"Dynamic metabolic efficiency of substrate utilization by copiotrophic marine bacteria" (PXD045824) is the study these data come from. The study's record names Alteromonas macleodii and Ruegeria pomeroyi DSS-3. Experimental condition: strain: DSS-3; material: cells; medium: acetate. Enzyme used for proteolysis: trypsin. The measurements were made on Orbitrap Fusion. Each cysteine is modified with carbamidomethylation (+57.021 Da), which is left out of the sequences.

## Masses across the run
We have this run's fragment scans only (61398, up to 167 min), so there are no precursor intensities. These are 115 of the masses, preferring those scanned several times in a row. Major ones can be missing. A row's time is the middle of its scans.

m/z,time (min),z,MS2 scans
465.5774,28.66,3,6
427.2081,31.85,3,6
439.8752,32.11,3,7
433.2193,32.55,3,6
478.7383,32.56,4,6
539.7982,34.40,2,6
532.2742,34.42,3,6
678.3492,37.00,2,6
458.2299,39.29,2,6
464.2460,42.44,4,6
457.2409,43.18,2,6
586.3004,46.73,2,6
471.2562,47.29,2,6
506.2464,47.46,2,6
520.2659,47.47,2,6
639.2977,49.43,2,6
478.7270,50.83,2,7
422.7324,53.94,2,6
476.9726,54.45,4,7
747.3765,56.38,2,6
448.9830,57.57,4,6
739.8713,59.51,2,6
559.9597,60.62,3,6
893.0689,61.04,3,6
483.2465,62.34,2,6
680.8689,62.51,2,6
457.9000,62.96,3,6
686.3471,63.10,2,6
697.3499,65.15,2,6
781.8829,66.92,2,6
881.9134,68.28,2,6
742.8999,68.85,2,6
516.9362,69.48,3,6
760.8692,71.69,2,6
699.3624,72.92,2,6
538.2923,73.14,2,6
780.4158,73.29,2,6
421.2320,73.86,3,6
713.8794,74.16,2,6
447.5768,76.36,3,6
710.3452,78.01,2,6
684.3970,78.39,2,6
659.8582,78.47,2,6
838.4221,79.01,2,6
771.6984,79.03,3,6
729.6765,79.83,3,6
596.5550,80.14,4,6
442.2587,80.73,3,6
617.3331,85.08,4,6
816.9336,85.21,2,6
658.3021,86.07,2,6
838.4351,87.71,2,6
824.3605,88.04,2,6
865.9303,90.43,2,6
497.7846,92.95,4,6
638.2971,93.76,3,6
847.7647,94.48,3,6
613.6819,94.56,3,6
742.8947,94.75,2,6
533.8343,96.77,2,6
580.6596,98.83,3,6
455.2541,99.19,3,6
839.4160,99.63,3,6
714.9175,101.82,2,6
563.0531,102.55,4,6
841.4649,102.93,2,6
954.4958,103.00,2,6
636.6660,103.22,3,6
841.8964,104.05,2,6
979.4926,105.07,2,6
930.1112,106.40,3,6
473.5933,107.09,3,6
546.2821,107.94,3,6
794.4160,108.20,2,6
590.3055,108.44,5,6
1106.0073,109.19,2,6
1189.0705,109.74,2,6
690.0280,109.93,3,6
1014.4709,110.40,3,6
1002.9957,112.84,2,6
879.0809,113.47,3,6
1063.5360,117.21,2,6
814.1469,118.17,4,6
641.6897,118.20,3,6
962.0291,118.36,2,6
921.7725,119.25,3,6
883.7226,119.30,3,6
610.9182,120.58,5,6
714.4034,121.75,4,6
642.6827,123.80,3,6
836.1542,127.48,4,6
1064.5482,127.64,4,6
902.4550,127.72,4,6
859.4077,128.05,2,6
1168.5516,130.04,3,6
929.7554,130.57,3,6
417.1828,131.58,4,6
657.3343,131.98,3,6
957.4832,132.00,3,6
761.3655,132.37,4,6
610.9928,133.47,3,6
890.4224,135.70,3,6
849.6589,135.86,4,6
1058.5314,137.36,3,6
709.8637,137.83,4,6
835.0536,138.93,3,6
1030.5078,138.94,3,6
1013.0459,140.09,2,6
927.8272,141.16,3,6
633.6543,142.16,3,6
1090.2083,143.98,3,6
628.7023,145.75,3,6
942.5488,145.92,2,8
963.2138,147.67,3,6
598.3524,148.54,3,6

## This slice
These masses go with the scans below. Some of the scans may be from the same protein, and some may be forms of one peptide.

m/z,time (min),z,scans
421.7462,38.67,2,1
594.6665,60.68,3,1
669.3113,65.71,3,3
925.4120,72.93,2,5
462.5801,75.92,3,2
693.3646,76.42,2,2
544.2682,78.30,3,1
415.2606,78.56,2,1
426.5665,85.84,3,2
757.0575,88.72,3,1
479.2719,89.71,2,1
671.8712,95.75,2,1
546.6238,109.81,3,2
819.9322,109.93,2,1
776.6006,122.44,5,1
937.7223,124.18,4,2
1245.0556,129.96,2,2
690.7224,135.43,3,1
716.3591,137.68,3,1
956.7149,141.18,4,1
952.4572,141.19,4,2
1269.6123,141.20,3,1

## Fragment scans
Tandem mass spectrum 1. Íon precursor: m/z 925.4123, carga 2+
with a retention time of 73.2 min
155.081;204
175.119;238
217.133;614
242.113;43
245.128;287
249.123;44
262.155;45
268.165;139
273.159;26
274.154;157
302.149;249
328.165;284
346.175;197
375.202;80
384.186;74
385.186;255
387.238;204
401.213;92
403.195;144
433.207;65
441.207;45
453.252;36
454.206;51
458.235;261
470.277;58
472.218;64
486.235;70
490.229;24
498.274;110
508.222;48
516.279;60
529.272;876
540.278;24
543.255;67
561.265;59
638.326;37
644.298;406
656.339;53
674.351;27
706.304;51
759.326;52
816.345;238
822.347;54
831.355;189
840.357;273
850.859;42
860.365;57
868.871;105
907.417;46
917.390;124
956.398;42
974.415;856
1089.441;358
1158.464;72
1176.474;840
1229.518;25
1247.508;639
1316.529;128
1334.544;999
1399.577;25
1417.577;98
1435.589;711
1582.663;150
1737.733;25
Interpreted peaks:
* 175.119 = y1 +R
* 401.213 = y3 +PE
* 458.235 = y4 +G
* 529.272 = y5 +A
* 644.298 = y6 +D
* 759.326 = y7 +D
* 816.345 = y8 +G
* 917.390 = y9 +T
* 974.415 = y10 +G
* 1089.441 = y11 +D
* 1176.474 = y12 +S
* 1247.508 = y13 +A
* 1334.544 = y14 +S
* 1435.589 = y15 +T
* 1582.663 = y16 +F
* 840.357 = y17^2 +P
* 868.871 = y18^2 +G
* 268.165 = b3 +IGP
* 516.279 = b5 +FT
* 674.351 = b7 +SA
* 384.186 = y3-NH3
* 441.207 = y4-NH3
* 956.398 = y10-H2O
* 1158.464 = y12-H2O
* 1316.529 = y14-H2O
* 1417.577 = y15-H2O
* 831.355 = y17-H2O^2
* 498.274 = b5-H2O
* 656.339 = b7-H2O
* 155.081 = internal GP
* 217.133 = internal PF-CO
* 245.128 = internal PF
* 249.123 = internal FT
* 302.149 = internal GPF
* 328.165 = internal PFT-H2O
* 346.175 = internal PFT
* 403.195 = internal GPFT
* 433.207 = internal PFTS
Sequences that fit: {"IGPFTSASDGTGDDAGPER": "99%"}
Source protein: Homocysteine S-methyltransferase family protein (SPO1884, Q5LS84)

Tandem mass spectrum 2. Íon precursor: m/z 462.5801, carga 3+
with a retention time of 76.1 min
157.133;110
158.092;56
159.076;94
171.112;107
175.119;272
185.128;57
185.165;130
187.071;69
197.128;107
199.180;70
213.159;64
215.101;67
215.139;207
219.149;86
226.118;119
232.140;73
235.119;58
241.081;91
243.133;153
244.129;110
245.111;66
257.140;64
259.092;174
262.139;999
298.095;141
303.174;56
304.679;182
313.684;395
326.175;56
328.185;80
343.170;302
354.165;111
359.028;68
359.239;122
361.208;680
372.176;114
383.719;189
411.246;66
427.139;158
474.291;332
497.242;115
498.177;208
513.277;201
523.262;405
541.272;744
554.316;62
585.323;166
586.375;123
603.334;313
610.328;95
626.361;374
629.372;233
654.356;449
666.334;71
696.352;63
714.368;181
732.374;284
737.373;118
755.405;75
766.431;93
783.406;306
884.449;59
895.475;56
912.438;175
Interpreted peaks:
* 262.139 = y2 +DK
* 361.208 = y3 +V
* 474.291 = y4 +I
* 603.334 = y5 +E
* 732.374 = y6 +E
* 187.071 = b2 +GE
* 343.170 = b3 +R
* 541.272 = b5 +PT
* 654.356 = b6 +L
* 783.406 = b7 +E
* 912.438 = b8 +E
* 244.129 = y2-H2O
* 245.111 = y2-NH3
* 585.323 = y5-H2O
* 714.368 = y6-H2O
* 523.262 = b5-H2O
* 159.076 = a2
* 513.277 = a5
* 626.361 = a6
* 755.405 = a7
* 884.449 = a8
* 185.165 = internal IV-CO
* 197.128 = internal TL-H2O
* 213.159 = internal IV
* 215.101 = internal VD
* 215.139 = internal TL
* 241.081 = internal EE-H2O
* 243.133 = internal LE
* 259.092 = internal EE
* 328.185 = internal IVD
* 354.165 = internal LEE-H2O
* 372.176 = internal LEE
Sequences that fit: {"GERPTLEEIVDK": "99%"}
Source protein: Homocysteine S-methyltransferase family protein (SPO1884, Q5LS84)
Probably mixed in: CHEAPFVLEHGQIVGR (4+), giving y1 175.119, y2 232.140, b2 298.095, b3 427.139, b4 498.177, y6 629.372, y7 766.431, y8 895.475

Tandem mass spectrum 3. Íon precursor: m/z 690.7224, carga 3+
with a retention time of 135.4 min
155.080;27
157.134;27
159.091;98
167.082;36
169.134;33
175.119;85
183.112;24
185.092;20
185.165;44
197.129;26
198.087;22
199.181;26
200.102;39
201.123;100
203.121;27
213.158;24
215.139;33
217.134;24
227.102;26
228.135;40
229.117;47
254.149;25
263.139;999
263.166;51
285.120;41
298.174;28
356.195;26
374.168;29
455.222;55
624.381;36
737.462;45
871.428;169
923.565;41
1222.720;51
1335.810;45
Interpreted peaks: no ion series assigned
Sequences that fit: not identified

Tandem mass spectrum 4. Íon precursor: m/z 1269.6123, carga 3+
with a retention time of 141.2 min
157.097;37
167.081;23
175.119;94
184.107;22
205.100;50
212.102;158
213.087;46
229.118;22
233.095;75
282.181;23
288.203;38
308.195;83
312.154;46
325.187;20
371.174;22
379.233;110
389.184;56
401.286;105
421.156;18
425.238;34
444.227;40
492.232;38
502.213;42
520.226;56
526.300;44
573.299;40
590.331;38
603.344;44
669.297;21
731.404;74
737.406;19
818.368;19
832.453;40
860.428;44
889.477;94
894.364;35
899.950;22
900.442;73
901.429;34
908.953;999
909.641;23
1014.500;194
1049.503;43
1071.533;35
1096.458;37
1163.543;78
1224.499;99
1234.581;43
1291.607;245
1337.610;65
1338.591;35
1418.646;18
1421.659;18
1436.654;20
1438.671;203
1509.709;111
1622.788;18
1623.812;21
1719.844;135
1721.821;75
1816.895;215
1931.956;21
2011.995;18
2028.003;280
Interpreted peaks:
* 175.119 = y1 +R
* 288.203 = y2 +L
* 401.286 = y3 +I
* 603.344 = y5 +SD
* 731.404 = y7 +GA
* 832.453 = y8 +T
* 889.477 = y9 +G
* 1049.503 = y10 +C
* 1163.543 = y11 +N
* 1234.581 = y12 +A
* 1291.607 = y13 +G
* 1438.671 = y14 +F
* 1509.709 = y15 +A
* 1622.788 = y16 +L
* 1719.844 = y17 +P
* 860.428 = y17^2
* 1816.895 = y18 +P
* 908.953 = y18^2
* 2028.003 = y20 +PN
* 1014.500 = y20^2
* 233.095 = b2 +TM
* 421.156 = b4 +MG
* 520.226 = b5 +V
* 894.364 = b9
* 1096.458 = b11 +MA
* 1224.499 = b12 +Q
* 1436.654 = b14 +LV
* 1421.659 = y14-NH3
* 899.950 = y18-H2O^2
* 900.442 = y18-NH3^2
* 502.213 = b5-H2O
* 1418.646 = b14-H2O
* 205.100 = a2
* 492.232 = a5
* 157.097 = internal GV
* 184.107 = internal PN-CO
* 212.102 = internal PN
* 229.118 = internal VE
* 282.181 = internal PLA
* 308.195 = internal PPL
* 325.187 = internal LPN
* 379.233 = internal PPLA
* 389.184 = internal MGVT
* 444.227 = internal MAQL
* 526.300 = internal PPLAF
* 590.331 = internal PNPPLA
Sequences that fit: {"TMMGVTSADMAQLVETLPNPPLAFGANCGTGASDILR": "99%"}
Source protein: Homocysteine S-methyltransferase family protein (SPO1884, Q5LS84)

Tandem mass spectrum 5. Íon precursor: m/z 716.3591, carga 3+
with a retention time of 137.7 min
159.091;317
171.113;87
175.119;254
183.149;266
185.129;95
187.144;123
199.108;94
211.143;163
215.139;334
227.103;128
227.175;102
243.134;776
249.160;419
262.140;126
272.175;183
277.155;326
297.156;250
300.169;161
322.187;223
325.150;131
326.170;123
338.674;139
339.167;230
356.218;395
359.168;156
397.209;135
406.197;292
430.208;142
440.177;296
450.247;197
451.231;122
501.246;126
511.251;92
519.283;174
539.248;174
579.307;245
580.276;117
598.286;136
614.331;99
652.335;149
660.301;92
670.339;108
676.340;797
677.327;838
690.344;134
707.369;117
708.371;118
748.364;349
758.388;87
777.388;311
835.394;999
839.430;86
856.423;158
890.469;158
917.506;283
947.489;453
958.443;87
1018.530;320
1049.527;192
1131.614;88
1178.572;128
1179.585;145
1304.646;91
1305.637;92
Interpreted peaks:
* 175.119 = y1 +R
* 322.187 = y2 +F
* 451.231 = y3 +E
* 580.276 = y4 +E
* 677.327 = y5 +P
* 339.167 = y5^2
* 748.364 = y6 +A
* 835.394 = y7 +S
* 1049.527 = y9 +TI
* 1178.572 = y10 +E
* 670.339 = b7
* 856.423 = b8 +W
* 660.301 = y5-NH3
* 325.150 = b4-H2O
* 440.177 = b5-H2O
* 539.248 = b6-H2O
* 652.335 = b7-H2O
* 159.091 = immonium W
* 1179.585 = y10 M+1
Sequences that fit: {"EGGVDVLWLETISAPEEFR": "99%"}
Source protein: Homocysteine S-methyltransferase family protein (SPO1884, Q5LS84)
Probably mixed in: IELLYPLGENSPIQGFLDK (3+), giving b2 243.134, y2 262.140, b3 356.218, y6 707.369, y8 917.506, y12 1304.646

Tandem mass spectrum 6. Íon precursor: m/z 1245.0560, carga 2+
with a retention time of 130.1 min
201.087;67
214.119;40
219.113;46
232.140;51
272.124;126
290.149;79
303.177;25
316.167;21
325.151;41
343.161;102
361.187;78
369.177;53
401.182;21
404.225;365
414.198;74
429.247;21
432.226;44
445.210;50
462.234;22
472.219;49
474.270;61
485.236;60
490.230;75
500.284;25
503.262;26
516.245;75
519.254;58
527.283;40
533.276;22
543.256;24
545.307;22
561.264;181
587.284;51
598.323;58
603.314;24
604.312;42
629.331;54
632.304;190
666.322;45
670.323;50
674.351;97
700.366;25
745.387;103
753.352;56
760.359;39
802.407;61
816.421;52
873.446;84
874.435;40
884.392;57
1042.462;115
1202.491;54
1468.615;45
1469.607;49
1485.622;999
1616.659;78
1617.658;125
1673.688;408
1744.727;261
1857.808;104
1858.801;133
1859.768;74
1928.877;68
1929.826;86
Interpreted peaks:
* 232.140 = y2 +GR
* 303.177 = y3 +A
* 404.225 = y4 +T
* 519.254 = y5 +D
* 666.322 = y6 +F
* 753.352 = y7 +S
* 884.392 = y8 +M
* 1042.462 = y10 +GT
* 1202.491 = y11 +C
* 1485.622 = y13 +PW
* 1616.659 = y14 +M
* 1673.688 = y15 +G
* 1744.727 = y16 +A
* 1857.808 = y17 +L
* 214.119 = b3 +AAA
* 343.161 = b4 +E
* 414.198 = b5 +A
* 561.264 = b6 +F
* 632.304 = b7 +A
* 745.387 = b8 +L
* 816.421 = b9 +A
* 873.446 = b10 +G
* 325.151 = b4-H2O
* 543.256 = b6-H2O
* 604.312 = a7
* 201.087 = internal AE
* 219.113 = internal AF
* 272.124 = internal AAE
* 290.149 = internal AFA
* 1617.658 = y14 M+1
* 1858.801 = y17 M+1
Sequences that fit: {"AAAEAFALAGMPWCGTMSFDTAGR": "99%"}
Source protein: Homocysteine S-methyltransferase family protein (SPO1884, Q5LS84)

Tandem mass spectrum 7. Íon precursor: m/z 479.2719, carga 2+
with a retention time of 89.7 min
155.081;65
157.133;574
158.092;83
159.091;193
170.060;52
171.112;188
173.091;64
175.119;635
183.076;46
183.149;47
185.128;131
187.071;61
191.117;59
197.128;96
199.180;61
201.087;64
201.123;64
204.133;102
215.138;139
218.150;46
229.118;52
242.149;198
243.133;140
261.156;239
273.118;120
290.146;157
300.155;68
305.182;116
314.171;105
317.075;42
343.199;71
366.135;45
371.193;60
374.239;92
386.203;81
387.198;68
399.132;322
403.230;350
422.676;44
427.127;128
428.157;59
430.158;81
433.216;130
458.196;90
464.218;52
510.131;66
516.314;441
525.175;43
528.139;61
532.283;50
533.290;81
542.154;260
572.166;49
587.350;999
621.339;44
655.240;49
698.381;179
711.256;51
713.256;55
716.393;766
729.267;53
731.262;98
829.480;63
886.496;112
Interpreted peaks:
* 175.119 = y1 +R
* 290.146 = y2 +D
* 403.230 = y3 +I
* 516.314 = y4 +L
* 587.350 = y5 +A
* 716.393 = y6 +E
* 829.480 = y7 +L
* 886.496 = y8 +G
* 242.149 = b3 +AGL
* 371.193 = b4 +E
* 158.092 = y1-NH3
* 273.118 = y2-NH3
* 386.203 = y3-NH3
* 698.381 = y6-H2O
* 343.199 = a4
* 157.133 = internal AL-CO
* 171.112 = internal GL
* 173.091 = internal EA-CO
* 183.076 = internal EA-H2O
* 185.128 = internal AL
* 201.087 = internal EA
* 201.123 = internal ID-CO
* 215.138 = internal LE-CO
* 229.118 = internal ID
* 243.133 = internal LE
* 300.155 = internal GLE
* 314.171 = internal LEA
Sequences that fit: {"AGLEALIDR": "99%"}
Source protein: Proteophosphoglycan (SPO0140, Q5LWU5)

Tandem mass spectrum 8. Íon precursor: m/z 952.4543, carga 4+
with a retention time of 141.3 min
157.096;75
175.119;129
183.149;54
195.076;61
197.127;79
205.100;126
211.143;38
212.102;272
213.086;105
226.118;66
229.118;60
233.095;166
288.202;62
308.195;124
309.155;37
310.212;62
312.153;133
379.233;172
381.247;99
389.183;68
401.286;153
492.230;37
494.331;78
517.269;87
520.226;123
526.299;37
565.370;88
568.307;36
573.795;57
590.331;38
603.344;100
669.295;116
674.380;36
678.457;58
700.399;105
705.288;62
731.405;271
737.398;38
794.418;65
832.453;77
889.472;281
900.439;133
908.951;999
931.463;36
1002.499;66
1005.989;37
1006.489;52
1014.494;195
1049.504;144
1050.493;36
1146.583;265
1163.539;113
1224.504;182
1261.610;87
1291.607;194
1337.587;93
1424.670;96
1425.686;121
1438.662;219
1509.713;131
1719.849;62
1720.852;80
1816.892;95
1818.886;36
The same neutral mass as scan 4, at another charge and at about the same time. Recurring here: that scan's y11, y13, y14, y15, y17, y18, y18^2 and y20^2.
Interpreted peaks:
* 175.119 = y1 +R
* 288.202 = y2 +L
* 401.286 = y3 +I
* 603.344 = y5 +SD
* 674.380 = y6 +A
* 731.405 = y7 +G
* 832.453 = y8 +T
* 889.472 = y9 +G
* 1049.504 = y10 +C
* 1163.539 = y11 +N
* 1291.607 = y13 +GA
* 1438.662 = y14 +F
* 1509.713 = y15 +A
* 1719.849 = y17 +PL
* 1816.892 = y18 +P
* 908.951 = y18^2
* 1014.494 = y20^2 +PN
* 233.095 = b2 +TM
* 520.226 = b5 +MGV
* 1224.504 = b12
* 1337.587 = b13 +L
* 900.439 = y18-NH3^2
* 1005.989 = y20-NH3^2
* 205.100 = a2
* 492.230 = a5
* 157.096 = internal GV
* 183.149 = internal LP-CO
* 211.143 = internal LP
* 212.102 = internal PN
* 229.118 = internal VE
* 308.195 = internal PPL
* 309.155 = internal PNP
* 379.233 = internal PPLA
* 389.183 = internal MGVT
* 526.299 = internal PPLAF
* 590.331 = internal PNPPLA
* 1006.489 = y20-NH3^2 M+1
* 1720.852 = y17 M+1
Sequences that fit: {"TMMGVTSADMAQLVETLPNPPLAFGANCGTGASDILR": "90%"}
Source protein: Homocysteine S-methyltransferase family protein (SPO1884, Q5LS84)
Probably mixed in: LAPVLALPGATLQAIYDPQQYIDLNR (3+), giving b4 381.247, b5 494.331, y4 517.269, b6 565.370, b7 678.457, y9 1146.583, y10 1261.610, y11 1424.670

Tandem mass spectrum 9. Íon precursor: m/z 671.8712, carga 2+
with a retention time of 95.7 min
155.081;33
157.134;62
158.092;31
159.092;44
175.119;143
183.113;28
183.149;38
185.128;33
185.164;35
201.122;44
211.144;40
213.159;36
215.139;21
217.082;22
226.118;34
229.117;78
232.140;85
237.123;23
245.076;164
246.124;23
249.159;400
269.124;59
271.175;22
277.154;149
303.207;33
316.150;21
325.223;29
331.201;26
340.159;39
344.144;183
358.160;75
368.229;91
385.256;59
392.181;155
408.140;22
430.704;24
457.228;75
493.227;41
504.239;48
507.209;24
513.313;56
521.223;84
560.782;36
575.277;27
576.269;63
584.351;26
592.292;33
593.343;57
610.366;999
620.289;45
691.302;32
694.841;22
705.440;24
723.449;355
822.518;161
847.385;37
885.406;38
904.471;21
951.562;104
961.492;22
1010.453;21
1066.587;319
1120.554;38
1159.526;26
Interpreted peaks:
* 175.119 = y1 +R
* 385.256 = y3 +PL
* 513.313 = y5 +GA
* 610.366 = y6 +P
* 723.449 = y7 +L
* 822.518 = y8 +V
* 951.562 = y9 +E
* 1066.587 = y10 +D
* 277.154 = b2 +YL
* 392.181 = b3 +D
* 521.223 = b4 +E
* 620.289 = b5 +V
* 158.092 = y1-NH3
* 271.175 = y2-NH3
* 368.229 = y3-NH3
* 593.343 = y6-NH3
* 249.159 = a2
* 493.227 = a4
* 592.292 = a5
* 155.081 = internal PG
* 183.149 = internal LP-CO
* 185.164 = internal VL-CO
* 201.122 = internal LD-CO
* 211.144 = internal LP
* 213.159 = internal VL
* 217.082 = internal DE-CO
* 226.118 = internal PGA
* 229.117 = internal LD
* 245.076 = internal DE
* 344.144 = internal DEV
* 358.160 = internal LDE
* 457.228 = internal LDEV
Sequences that fit: {"YLDEVLPGAPLR": "99%"}
Source protein: Glutathione S-transferase family protein (SPO2059, Q5LRR6)

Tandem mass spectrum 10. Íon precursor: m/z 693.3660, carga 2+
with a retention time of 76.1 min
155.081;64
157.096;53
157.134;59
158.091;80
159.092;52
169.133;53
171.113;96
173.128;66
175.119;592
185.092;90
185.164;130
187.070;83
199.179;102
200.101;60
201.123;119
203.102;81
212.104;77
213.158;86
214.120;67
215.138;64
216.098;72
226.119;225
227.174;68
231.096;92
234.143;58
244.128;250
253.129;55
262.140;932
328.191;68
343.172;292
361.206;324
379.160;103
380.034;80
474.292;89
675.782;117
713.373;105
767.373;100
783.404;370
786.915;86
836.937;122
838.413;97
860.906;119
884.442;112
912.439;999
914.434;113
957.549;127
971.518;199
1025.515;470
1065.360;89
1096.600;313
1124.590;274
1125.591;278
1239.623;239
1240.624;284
Same neutral mass as scan 2, at another charge and at about the same time. Recurring here: that scan's b2, b3, b7, b8, y2, y3 and y4.
Interpreted peaks:
* 262.140 = y2 +DK
* 361.206 = y3 +V
* 474.292 = y4 +I
* 187.070 = b2 +GE
* 343.172 = b3 +R
* 783.404 = b7
* 912.439 = b8 +E
* 1025.515 = b9 +I
* 1124.590 = b10 +V
* 1239.623 = b11 +D
* 244.128 = y2-H2O
* 884.442 = a8
* 1096.600 = a10
* 185.164 = internal IV-CO
* 213.158 = internal IV
* 215.138 = internal TL
* 1125.591 = b10 M+1
* 1240.624 = b11 M+1
Sequences that fit: {"GERPTLEEIVDK": "99%"}
Source protein: Homocysteine S-methyltransferase family protein (SPO1884, Q5LS84)

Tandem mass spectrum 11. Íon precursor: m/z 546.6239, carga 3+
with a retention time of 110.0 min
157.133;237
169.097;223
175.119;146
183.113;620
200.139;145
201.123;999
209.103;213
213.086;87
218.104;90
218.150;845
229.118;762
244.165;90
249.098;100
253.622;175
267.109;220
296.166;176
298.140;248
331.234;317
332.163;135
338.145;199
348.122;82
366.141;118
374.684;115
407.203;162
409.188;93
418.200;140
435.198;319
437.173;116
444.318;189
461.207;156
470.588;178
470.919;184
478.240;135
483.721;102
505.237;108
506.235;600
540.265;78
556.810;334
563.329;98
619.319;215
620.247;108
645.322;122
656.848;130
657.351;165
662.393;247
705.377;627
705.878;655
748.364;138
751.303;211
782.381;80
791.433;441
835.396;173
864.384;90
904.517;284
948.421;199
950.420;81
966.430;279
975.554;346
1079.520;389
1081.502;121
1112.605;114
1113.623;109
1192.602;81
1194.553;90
Interpreted peaks:
* 218.150 = y2 +AK
* 331.234 = y3 +I
* 444.318 = y4 +L
* 662.393 = y6 +SM
* 791.433 = y7 +E
* 904.517 = y8 +I
* 975.554 = y9 +A
* 1112.605 = y10 +H
* 556.810 = y10^2
* 656.848 = y12^2 +AE
* 705.377 = y13^2 +P
* 470.588 = y13^3
* 229.118 = b2 +ID
* 1194.553 = b11
* 200.139 = y2-H2O
* 201.123 = a2
* 169.097 = internal PA
* 209.103 = internal HA
* 213.086 = internal DP
* 249.098 = internal EH-H2O
* 267.109 = internal EH
* 298.140 = internal PAE
* 332.163 = internal SML
* 338.145 = internal AEH
* 348.122 = internal ESM
* 435.198 = internal PAEH
* 461.207 = internal IESM
* 506.235 = internal PAEHA
* 619.319 = internal PAEHAI
* 470.919 = y13^3 M+1
* 657.351 = y12^2 M+1
* 705.878 = y13^2 M+1
Sequences that fit: {"IDPAEHAIESMLIAK": "99%"}
Source protein: Glutathione S-transferase family protein (SPO2059, Q5LRR6)

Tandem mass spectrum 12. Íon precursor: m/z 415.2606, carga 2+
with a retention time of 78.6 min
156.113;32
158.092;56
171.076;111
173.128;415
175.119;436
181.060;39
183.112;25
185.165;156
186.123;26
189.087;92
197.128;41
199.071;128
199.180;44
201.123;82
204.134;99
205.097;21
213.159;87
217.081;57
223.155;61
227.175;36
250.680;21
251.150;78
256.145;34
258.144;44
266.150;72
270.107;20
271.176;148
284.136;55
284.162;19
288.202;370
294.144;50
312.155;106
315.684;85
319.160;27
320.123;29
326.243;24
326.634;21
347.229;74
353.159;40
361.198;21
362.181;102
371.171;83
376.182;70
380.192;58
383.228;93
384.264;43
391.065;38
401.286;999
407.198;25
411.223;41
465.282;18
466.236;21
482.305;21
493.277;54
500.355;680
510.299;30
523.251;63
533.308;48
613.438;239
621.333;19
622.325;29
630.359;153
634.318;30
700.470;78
Interpreted peaks:
* 175.119 = y1 +R
* 288.202 = y2 +L
* 401.286 = y3 +I
* 500.355 = y4 +V
* 250.680 = y4^2
* 613.438 = y5 +L
* 700.470 = y6 +S
* 217.081 = b2 +ES
* 158.092 = y1-NH3
* 271.176 = y2-NH3
* 384.264 = y3-NH3
* 199.071 = b2-H2O
* 312.155 = b3-H2O
* 411.223 = b4-H2O
* 189.087 = a2
* 173.128 = internal SL-CO
* 183.112 = internal SL-H2O
* 185.165 = internal LV-CO
* 199.180 = internal IL-CO
* 201.123 = internal SL
* 213.159 = internal LV
* 227.175 = internal IL
* 326.243 = internal LVI
Sequences that fit: {"ESLVILR": "99%"}
Source protein: Glutathione S-transferase family protein (SPO2059, Q5LRR6)
Probably mixed in: HIEIQVFGDGK (3+), giving y2 204.134, b2 251.150, y3 319.160, y4 376.182, b3 380.192, b4 493.277, y5 523.251, b5 621.333

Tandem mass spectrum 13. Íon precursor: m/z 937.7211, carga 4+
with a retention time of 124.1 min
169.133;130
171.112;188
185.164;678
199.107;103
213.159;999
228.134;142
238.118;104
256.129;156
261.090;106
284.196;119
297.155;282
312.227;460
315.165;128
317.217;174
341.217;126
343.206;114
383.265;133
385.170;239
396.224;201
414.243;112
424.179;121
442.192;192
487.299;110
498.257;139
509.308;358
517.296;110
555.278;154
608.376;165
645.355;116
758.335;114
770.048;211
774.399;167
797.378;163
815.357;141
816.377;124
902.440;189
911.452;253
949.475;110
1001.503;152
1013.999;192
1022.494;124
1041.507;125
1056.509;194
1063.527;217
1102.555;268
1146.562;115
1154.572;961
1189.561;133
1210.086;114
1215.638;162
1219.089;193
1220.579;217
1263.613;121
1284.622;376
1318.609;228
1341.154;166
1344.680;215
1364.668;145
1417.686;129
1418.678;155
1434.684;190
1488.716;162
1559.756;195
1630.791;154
Interpreted peaks:
* 317.217 = y3 +GLK
* 517.296 = y5 +AE
* 645.355 = y6 +Q
* 774.399 = y7 +E
* 911.452 = y8 +H
* 1189.561 = y10 +MF
* 1318.609 = y11 +E
* 1417.686 = y12 +V
* 1488.716 = y13 +A
* 1559.756 = y14 +A
* 1630.791 = y15 +A
* 1056.509 = y20^2
* 1154.572 = y22^2 +PV
* 770.048 = y22^3
* 1219.089 = y23^2 +E
* 1284.622 = y24^2 +M
* 1341.154 = y25^2 +I
* 1022.494 = y29^3
* 1041.507 = y30^3 +G
* 213.159 = b2 +VI
* 312.227 = b3 +V
* 383.265 = b4 +A
* 1215.638 = b26^2
* 1210.086 = y23-H2O^2
* 509.308 = b6-H2O
* 608.376 = b7-H2O
* 185.164 = a2
* 171.112 = internal VA
* 199.107 = internal PT
* 228.134 = internal VAG
* 238.118 = internal GPT-H2O
* 256.129 = internal GPT
* 261.090 = internal ME
* 284.196 = internal IVA
* 315.165 = internal VAGS
* 341.217 = internal IVAG
* 385.170 = internal PTGE
* 498.257 = internal PTGEI
* 1418.678 = y12 M+1
Sequences that fit: {"VIVAGSVGPTGEIMEPVGSLSHAAAVEMFHEQAEGLK": "99%"}
Source protein: Homocysteine S-methyltransferase family protein (SPO1884, Q5LS84)

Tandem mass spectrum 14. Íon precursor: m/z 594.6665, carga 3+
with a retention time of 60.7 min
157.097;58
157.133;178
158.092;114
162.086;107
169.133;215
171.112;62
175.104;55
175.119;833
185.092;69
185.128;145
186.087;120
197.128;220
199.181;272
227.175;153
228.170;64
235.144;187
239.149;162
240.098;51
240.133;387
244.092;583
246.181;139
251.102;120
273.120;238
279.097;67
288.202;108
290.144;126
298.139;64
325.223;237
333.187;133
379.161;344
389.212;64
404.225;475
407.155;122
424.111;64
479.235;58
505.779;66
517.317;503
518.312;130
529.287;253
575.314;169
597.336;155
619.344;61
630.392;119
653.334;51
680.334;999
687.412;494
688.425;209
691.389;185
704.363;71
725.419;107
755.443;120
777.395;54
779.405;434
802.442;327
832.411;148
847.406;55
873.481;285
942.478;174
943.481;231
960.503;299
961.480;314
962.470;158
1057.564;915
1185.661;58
Interpreted peaks:
* 175.119 = y1 +R
* 333.187 = y3 +SA
* 404.225 = y4 +A
* 517.317 = y5 +L
* 630.392 = y6 +L
* 687.412 = y7 +G
* 802.442 = y8 +D
* 873.481 = y9 +A
* 960.503 = y10 +S
* 1057.564 = y11 +P
* 529.287 = y11^2
* 1185.661 = y12 +K
* 691.389 = y14^2 +PV
* 755.443 = y15^2 +K
* 273.120 = b3 +SGQ
* 597.336 = b6 +KPV
* 725.419 = b7 +K
* 158.092 = y1-NH3
* 943.481 = y10-NH3
* 157.097 = internal PS-CO
* 157.133 = internal LA-CO
* 169.133 = internal PV-CO
* 171.112 = internal GL
* 185.092 = internal PS
* 185.128 = internal LA
* 186.087 = internal GQ
* 197.128 = internal PV
* 199.181 = internal LL-CO
* 227.175 = internal LL
* 228.170 = internal VK
* 325.223 = internal KPV
Sequences that fit: {"SGQKPVKPSADGLLASAR": "99%"}
Source protein: Proteophosphoglycan (SPO0140, Q5LWU5)
Probably mixed in: AGDYVYQVDR (2+), giving b3 244.092, y2 290.144, y3 389.212, b4 407.155, y5 680.334, y6 779.405

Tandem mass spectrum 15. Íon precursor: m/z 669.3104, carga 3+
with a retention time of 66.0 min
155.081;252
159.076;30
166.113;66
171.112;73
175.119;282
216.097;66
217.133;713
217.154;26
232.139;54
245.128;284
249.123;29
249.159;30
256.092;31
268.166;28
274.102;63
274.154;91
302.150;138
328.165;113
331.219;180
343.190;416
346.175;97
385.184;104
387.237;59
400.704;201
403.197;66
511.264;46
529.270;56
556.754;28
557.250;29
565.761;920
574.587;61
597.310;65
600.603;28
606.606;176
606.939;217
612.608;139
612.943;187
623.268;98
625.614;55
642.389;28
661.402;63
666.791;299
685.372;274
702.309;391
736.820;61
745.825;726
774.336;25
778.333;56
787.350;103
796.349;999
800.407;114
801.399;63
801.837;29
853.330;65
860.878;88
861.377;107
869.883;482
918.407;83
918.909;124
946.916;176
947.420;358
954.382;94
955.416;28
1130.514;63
Relative to scan 1, the neutral mass is about 156.10 Da heavier. Recurring here: scan 1's b3 and y1. Moved by the same mass, divided by the ion's charge: scan 1's y5 to 685.372 (y6 here), y6 to 800.407 (y7 here), y10 to 1130.514 (y11 here), y17^2 to 918.407 (y18^2 here), y18^2 to 946.916 (y19^2 here).
Interpreted peaks:
* 175.119 = y1 +R
* 331.219 = y2 +R
* 166.113 = y2^2
* 685.372 = y6
* 343.190 = y6^2
* 800.407 = y7 +D
* 400.704 = y7^2
* 1130.514 = y11
* 565.761 = y11^2
* 623.268 = y12^2 +D
* 666.791 = y13^2 +S
* 702.309 = y14^2 +A
* 745.825 = y15^2 +S
* 796.349 = y16^2 +T
* 869.883 = y17^2 +F
* 918.407 = y18^2 +P
* 612.608 = y18^3
* 946.916 = y19^2 +G
* 171.112 = b2 +IG
* 268.166 = b3 +P
* 597.310 = y5-NH3
* 955.416 = y9-NH3
* 556.754 = y11-H2O^2
* 557.250 = y11-NH3^2
* 736.820 = y15-H2O^2
* 787.350 = y16-H2O^2
* 860.878 = y17-H2O^2
* 861.377 = y17-NH3^2
* 155.081 = internal GP
* 159.076 = internal SA
* 216.097 = internal GTG
* 217.133 = internal PF-CO
* 245.128 = internal PF
* 249.123 = internal FT
* 256.092 = internal ASD-H2O
* 274.102 = internal ASD
* 302.150 = internal GPF
* 328.165 = internal PFT-H2O
* 346.175 = internal PFT
* 403.197 = internal GPFT
* 612.943 = y18^3 M+1
* 918.909 = y18^2 M+1
* 947.420 = y19^2 M+1
Sequences that fit: {"IGPFTSASDGTGDDAGPERR": "99%"}
Source protein: Homocysteine S-methyltransferase family protein (SPO1884, Q5LS84)

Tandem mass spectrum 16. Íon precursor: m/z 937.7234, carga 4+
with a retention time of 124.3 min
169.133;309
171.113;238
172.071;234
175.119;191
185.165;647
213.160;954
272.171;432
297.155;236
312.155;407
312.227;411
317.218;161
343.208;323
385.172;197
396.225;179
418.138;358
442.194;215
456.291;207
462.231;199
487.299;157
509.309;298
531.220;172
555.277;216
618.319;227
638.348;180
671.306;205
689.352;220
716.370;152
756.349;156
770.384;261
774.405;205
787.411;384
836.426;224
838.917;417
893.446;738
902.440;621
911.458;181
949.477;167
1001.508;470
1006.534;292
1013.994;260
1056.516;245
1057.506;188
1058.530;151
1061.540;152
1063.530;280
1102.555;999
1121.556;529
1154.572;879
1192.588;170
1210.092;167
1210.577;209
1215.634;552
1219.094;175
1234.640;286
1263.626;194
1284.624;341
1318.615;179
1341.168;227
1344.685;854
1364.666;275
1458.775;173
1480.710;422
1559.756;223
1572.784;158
The same precursor as scan 13 and at about the same time. Recurring here: scan 13's y8, y11, y14, y20^2, y22^2, y23^2, y24^2 and y25^2.
Interpreted peaks:
* 317.218 = y3 +GLK
* 774.405 = y7
* 911.458 = y8 +H
* 1058.530 = y9 +F
* 1318.615 = y11 +EM
* 1559.756 = y14 +AAV
* 1056.516 = y20^2
* 1154.572 = y22^2 +PV
* 1219.094 = y23^2 +E
* 1284.624 = y24^2 +M
* 1341.168 = y25^2 +I
* 213.160 = b2 +VI
* 312.227 = b3 +V
* 1215.634 = b26^2
* 893.446 = y8-H2O
* 1210.092 = y23-H2O^2
* 1210.577 = y23-NH3^2
* 509.309 = b6-H2O
* 185.165 = a2
* 385.172 = internal PTGE
Sequences that fit: {"VIVAGSVGPTGEIMEPVGSLSHAAAVEMFHEQAEGLK": "90%"}
Source protein: Homocysteine S-methyltransferase family protein (SPO1884, Q5LS84)

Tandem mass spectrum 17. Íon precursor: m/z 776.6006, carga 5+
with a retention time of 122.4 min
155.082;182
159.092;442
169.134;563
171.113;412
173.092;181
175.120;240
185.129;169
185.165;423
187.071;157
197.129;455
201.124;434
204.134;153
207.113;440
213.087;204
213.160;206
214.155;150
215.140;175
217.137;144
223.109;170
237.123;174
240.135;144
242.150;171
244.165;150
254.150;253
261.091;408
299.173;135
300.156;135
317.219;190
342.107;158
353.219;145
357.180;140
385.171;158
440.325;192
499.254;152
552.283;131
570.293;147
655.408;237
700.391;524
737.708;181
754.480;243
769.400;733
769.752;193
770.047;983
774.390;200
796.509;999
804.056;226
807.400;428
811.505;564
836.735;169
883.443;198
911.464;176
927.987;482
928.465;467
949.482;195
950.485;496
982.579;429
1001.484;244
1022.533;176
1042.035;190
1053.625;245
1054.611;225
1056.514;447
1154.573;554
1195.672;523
Interpreted peaks:
* 317.219 = y3 +GLK
* 774.390 = y7
* 911.464 = y8 +H
* 1056.514 = y20^2
* 737.708 = y21^3 +V
* 1154.573 = y22^2 +P
* 770.047 = y22^3
* 440.325 = b4
* 655.408 = b7 +AGS
* 754.480 = b8 +V
* 811.505 = b9 +G
* 1195.672 = b13
* 807.400 = y15-NH3^2
* 242.150 = internal AAV
* 254.150 = internal VGP
* 300.156 = internal GEI
* 385.171 = internal PTGE
Sequences that fit: {"KVIVAGSVGPTGEIMEPVGSLSHAAAVEMFHEQAEGLK at M+3": "70%", "KVIVAGSVGPTGEIMEPVGALSHAAAVEM(+15.99)FHEQAEGLK at M+3": "20%"}
The evidence is split between these peptides.
Source protein: Homocysteine S-methyltransferase family protein (SPO1884, Q5LS84), if the peptide is right

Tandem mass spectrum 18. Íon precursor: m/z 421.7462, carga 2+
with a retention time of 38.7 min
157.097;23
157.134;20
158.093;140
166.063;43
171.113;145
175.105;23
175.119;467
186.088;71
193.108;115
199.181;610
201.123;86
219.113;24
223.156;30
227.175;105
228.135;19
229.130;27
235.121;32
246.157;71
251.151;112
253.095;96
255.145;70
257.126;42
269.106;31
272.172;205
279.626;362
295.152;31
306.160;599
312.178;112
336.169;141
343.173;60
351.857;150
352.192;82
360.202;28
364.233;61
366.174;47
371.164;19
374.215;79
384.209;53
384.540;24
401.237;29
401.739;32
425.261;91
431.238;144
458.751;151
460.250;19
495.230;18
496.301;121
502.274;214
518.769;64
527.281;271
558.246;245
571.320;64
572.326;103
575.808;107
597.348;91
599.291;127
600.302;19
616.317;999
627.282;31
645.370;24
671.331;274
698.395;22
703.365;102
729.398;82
Interpreted peaks:
* 175.119 = y1 +R
* 246.157 = y2 +A
* 360.202 = y3 +N
* 431.238 = y4 +A
* 502.274 = y5 +A
* 616.317 = y6 +N
* 729.398 = y7 +I
* 227.175 = b2 +LI
* 158.093 = y1-NH3
* 229.130 = y2-NH3
* 343.173 = y3-NH3
* 599.291 = y6-NH3
* 199.181 = a2
* 257.126 = internal NAA
Sequences that fit: {"LINAANAR": "99%"}
Source protein: Multicopper oxidase domain protein (SPO1361, Q5LTQ2)

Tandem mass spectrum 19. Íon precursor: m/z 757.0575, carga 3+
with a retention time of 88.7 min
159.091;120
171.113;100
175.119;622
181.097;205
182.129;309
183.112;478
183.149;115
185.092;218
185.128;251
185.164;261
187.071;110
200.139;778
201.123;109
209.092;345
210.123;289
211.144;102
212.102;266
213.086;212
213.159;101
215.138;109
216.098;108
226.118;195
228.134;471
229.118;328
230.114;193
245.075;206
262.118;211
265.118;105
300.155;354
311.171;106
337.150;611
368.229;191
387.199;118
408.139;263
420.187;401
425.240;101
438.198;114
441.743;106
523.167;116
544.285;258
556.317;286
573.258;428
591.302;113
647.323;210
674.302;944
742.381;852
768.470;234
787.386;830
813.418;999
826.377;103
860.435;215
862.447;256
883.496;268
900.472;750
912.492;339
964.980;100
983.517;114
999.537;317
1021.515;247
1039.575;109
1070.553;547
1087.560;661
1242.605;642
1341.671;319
Interpreted peaks:
* 175.119 = y1 +R
* 556.317 = y5
* 742.381 = y7 +GE
* 813.418 = y8 +A
* 912.492 = y9 +V
* 983.517 = y10 +A
* 1070.553 = y11 +S
* 1242.605 = y13 +GD
* 1341.671 = y14 +V
* 964.980 = y19^2
* 1021.515 = y20^2 +L
* 228.134 = b2 +QV
* 368.229 = y3-NH3
* 210.123 = b2-H2O
* 425.240 = b4-NH3
* 591.302 = b11-H2O^2
* 200.139 = a2
Sequences that fit: {"QVLTFTTHVGDSAVAGEGNPIR": "99%"}
Source protein: Proteophosphoglycan (SPO0140, Q5LWU5)
Probably mixed in: EPQTYEDYDEVIITHTCR (3+), giving y4 573.258, y5 674.302, y6 787.386, y7 900.472, y8 999.537

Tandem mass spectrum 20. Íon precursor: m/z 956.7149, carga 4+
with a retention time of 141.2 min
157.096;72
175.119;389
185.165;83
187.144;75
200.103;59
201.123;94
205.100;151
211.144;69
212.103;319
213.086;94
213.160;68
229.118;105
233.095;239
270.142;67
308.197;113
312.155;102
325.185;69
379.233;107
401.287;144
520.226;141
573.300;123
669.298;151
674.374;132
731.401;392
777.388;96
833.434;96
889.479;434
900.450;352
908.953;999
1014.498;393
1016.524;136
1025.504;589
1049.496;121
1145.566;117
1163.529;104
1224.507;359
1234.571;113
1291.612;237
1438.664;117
Interpreted peaks:
* 175.119 = y1 +R
* 401.287 = y3 +IL
* 674.374 = y6 +ASD
* 731.401 = y7 +G
* 889.479 = y9 +GT
* 1049.496 = y10 +C
* 1163.529 = y11 +N
* 1234.571 = y12 +A
* 1291.612 = y13 +G
* 1438.664 = y14 +F
* 908.953 = y18^2
* 1014.498 = y20^2 +PN
* 233.095 = b2 +TM
* 520.226 = b5 +MGV
* 900.450 = y18-NH3^2
* 205.100 = a2
* 157.096 = internal GV
* 185.165 = internal LV-CO
* 200.103 = internal AQ
* 201.123 = internal VT
* 211.144 = internal LP
* 212.103 = internal PN
* 213.160 = internal LV
* 229.118 = internal VE
* 308.197 = internal PPL
* 325.185 = internal LPN
* 379.233 = internal PPLA
Sequences that fit: {"TMMGVTSADM(+15.99)AQLVETLPNPPLAFGANCGTGASDILR at M+1": "80%", "something unlisted": "20%"}
Source protein: Homocysteine S-methyltransferase family protein (SPO1884, Q5LS84), if the peptide is right

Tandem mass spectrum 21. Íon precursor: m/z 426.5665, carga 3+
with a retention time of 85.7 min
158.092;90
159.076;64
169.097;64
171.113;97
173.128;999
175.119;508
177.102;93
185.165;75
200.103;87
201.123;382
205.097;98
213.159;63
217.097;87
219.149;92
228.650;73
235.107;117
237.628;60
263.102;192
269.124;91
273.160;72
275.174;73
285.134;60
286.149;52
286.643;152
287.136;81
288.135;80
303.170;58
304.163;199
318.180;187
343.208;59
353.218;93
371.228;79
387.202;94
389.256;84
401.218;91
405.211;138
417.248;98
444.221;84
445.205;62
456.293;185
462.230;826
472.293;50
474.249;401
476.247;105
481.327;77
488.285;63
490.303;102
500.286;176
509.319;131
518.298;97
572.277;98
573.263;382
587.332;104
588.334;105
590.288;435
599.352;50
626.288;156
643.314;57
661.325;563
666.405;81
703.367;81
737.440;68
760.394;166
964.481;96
Interpreted peaks:
* 175.119 = y1 +R
* 304.163 = y2 +E
* 405.211 = y3 +T
* 462.230 = y4 +G
* 590.288 = y5 +Q
* 661.325 = y6 +A
* 760.394 = y7 +V
* 964.481 = y9 +GF
* 201.123 = b2 +TV
* 371.228 = b4 +LG
* 518.298 = b5 +F
* 158.092 = y1-NH3
* 286.149 = y2-H2O
* 287.136 = y2-NH3
* 387.202 = y3-H2O
* 444.221 = y4-H2O
* 445.205 = y4-NH3
* 572.277 = y5-H2O
* 573.263 = y5-NH3
* 286.643 = y5-H2O^2
* 643.314 = y6-H2O
* 353.218 = b4-H2O
* 500.286 = b5-H2O
* 599.352 = b6-H2O
* 173.128 = a2
* 490.303 = a5
* 159.076 = internal GT
* 171.113 = internal LG
* 177.102 = internal GF-CO
* 185.165 = internal VL-CO
* 200.103 = internal AQ
* 205.097 = internal GF
* 213.159 = internal VL
* 318.180 = internal LGF
* 417.248 = internal VLGF
Sequences that fit: {"TVLGFVAQGTER": "99%"}
Source protein: Homocysteine S-methyltransferase family protein (SPO1884, Q5LS84)

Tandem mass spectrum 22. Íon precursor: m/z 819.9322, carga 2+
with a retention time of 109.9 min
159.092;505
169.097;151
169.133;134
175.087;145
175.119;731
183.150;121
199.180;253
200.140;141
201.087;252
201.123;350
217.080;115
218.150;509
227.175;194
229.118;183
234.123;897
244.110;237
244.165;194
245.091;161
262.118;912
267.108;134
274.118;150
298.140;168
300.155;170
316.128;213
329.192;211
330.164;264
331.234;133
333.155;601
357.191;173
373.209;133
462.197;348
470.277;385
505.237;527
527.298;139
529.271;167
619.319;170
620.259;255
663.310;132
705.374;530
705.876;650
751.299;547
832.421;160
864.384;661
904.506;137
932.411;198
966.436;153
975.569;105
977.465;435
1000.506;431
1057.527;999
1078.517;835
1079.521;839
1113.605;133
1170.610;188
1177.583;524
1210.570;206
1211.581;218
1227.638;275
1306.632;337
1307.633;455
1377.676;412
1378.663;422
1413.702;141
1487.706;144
Interpreted peaks:
* 218.150 = y2 +AK
* 331.234 = y3 +I
* 904.506 = y8
* 705.374 = y13^2
* 229.118 = b2 +ID
* 663.310 = b6
* 1307.633 = b12
* 200.140 = y2-H2O
* 201.123 = a2
* 705.876 = y13^2 M+1
Sequences that fit: {"IDPAEHAIESMLIAK at M+1": "80%", "something unlisted": "20%"}
Source protein: Glutathione S-transferase family protein (SPO2059, Q5LRR6), if the peptide is right

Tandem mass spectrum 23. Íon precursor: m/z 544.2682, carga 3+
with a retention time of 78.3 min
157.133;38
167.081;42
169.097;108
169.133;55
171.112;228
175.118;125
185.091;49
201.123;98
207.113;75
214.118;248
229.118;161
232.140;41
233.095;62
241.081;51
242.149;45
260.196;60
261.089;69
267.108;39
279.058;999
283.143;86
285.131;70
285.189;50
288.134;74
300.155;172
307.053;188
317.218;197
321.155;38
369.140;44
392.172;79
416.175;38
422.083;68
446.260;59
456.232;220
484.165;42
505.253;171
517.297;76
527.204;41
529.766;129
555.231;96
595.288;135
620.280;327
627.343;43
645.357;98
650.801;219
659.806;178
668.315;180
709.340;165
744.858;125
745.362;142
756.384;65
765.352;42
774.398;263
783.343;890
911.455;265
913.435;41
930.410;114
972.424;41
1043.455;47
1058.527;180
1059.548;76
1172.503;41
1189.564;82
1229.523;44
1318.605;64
Relative to scan 13, this peptide measures about 2117.07 Da lighter. Recurring here: scan 13's y3, y5, y6, y7, y8, y10 and y11.
Interpreted peaks:
* 260.196 = y2 +LK
* 317.218 = y3 +G
* 446.260 = y4 +E
* 517.297 = y5 +A
* 645.357 = y6 +Q
* 774.398 = y7 +E
* 911.455 = y8 +H
* 456.232 = y8^2
* 1058.527 = y9 +F
* 529.766 = y9^2
* 1189.564 = y10 +M
* 595.288 = y10^2
* 1318.605 = y11 +E
* 659.806 = y11^2
* 709.340 = y12^2 +V
* 744.858 = y13^2 +A
* 214.118 = b3 +AAA
* 627.343 = y6-H2O
* 756.384 = y7-H2O
* 650.801 = y11-H2O^2
* 242.149 = internal AAV
* 300.155 = internal AVE
* 416.175 = internal MFH
* 745.362 = y13^2 M+1
Sequences that fit: {"AAAVEMFHEQAEGLK": "99%"}
Source protein: Homocysteine S-methyltransferase family protein (SPO1884, Q5LS84)

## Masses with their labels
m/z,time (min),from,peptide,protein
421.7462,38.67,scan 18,LINAANAR,Multicopper oxidase domain protein (Q5LTQ2)
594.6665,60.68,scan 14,SGQKPVKPSADGLLASAR,Proteophosphoglycan (Q5LWU5)
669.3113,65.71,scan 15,IGPFTSASDGTGDDAGPERR,Homocysteine S-methyltransferase family protein (Q5LS84)
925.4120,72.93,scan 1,IGPFTSASDGTGDDAGPER,Homocysteine S-methyltransferase family protein (Q5LS84)
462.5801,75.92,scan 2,GERPTLEEIVDK,Homocysteine S-methyltransferase family protein (Q5LS84)
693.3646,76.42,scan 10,GERPTLEEIVDK,Homocysteine S-methyltransferase family protein (Q5LS84)
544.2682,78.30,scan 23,AAAVEMFHEQAEGLK,Homocysteine S-methyltransferase family protein (Q5LS84)
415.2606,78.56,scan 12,ESLVILR,Glutathione S-transferase family protein (Q5LRR6)
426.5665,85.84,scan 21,TVLGFVAQGTER,Homocysteine S-methyltransferase family protein (Q5LS84)
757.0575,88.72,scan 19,QVLTFTTHVGDSAVAGEGNPIR,Proteophosphoglycan (Q5LWU5)
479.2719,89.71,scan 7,AGLEALIDR,Proteophosphoglycan (Q5LWU5)
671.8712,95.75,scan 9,YLDEVLPGAPLR,Glutathione S-transferase family protein (Q5LRR6)
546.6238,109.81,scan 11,IDPAEHAIESMLIAK,Glutathione S-transferase family protein (Q5LRR6)
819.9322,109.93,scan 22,IDPAEHAIESMLIAK at M+1 (uncertain),"Glutathione S-transferase family protein (Q5LRR6), if the peptide is right"
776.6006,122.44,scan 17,KVIVAGSVGPTGEIMEPVGSLSHAAAVEMFHEQAEGLK at M+3 (uncertain),"Homocysteine S-methyltransferase family protein (Q5LS84), if the peptide is right"
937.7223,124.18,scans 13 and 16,VIVAGSVGPTGEIMEPVGSLSHAAAVEMFHEQAEGLK,Homocysteine S-methyltransferase family protein (Q5LS84)
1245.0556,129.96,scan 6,AAAEAFALAGMPWCGTMSFDTAGR,Homocysteine S-methyltransferase family protein (Q5LS84)
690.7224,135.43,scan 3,unassigned,-
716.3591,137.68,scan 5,EGGVDVLWLETISAPEEFR,Homocysteine S-methyltransferase family protein (Q5LS84)
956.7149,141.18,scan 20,TMMGVTSADM(+15.99)AQLVETLPNPPLAFGANCGTGASDILR at M+1 (uncertain),"Homocysteine S-methyltransferase family protein (Q5LS84), if the peptide is right"
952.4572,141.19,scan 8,TMMGVTSADMAQLVETLPNPPLAFGANCGTGASDILR,Homocysteine S-methyltransferase family protein (Q5LS84)
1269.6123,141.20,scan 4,TMMGVTSADMAQLVETLPNPPLAFGANCGTGASDILR,Homocysteine S-methyltransferase family protein (Q5LS84)

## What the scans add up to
- Scans 1, 2, 4, 5, 6, 8, 10, 13, 15, 16, 21 and 23: 9 peptides of Homocysteine S-methyltransferase family protein (SPO1884, Q5LS84). These scans cover residues 105-233 and 299-330 of its 339 residues. Scans 17 and 20 may belong here too.
- Scans 7, 14 and 19: 3 peptides of Proteophosphoglycan (SPO0140, Q5LWU5). These scans cover residues 2-19, 109-130 and 148-156 of its 193 residues.
- Scans 9, 11 and 12: 3 peptides of Glutathione S-transferase family protein (SPO2059, Q5LRR6). These scans cover residues 83-101 and 103-117 of its 280 residues. Scan 22 may belong here too.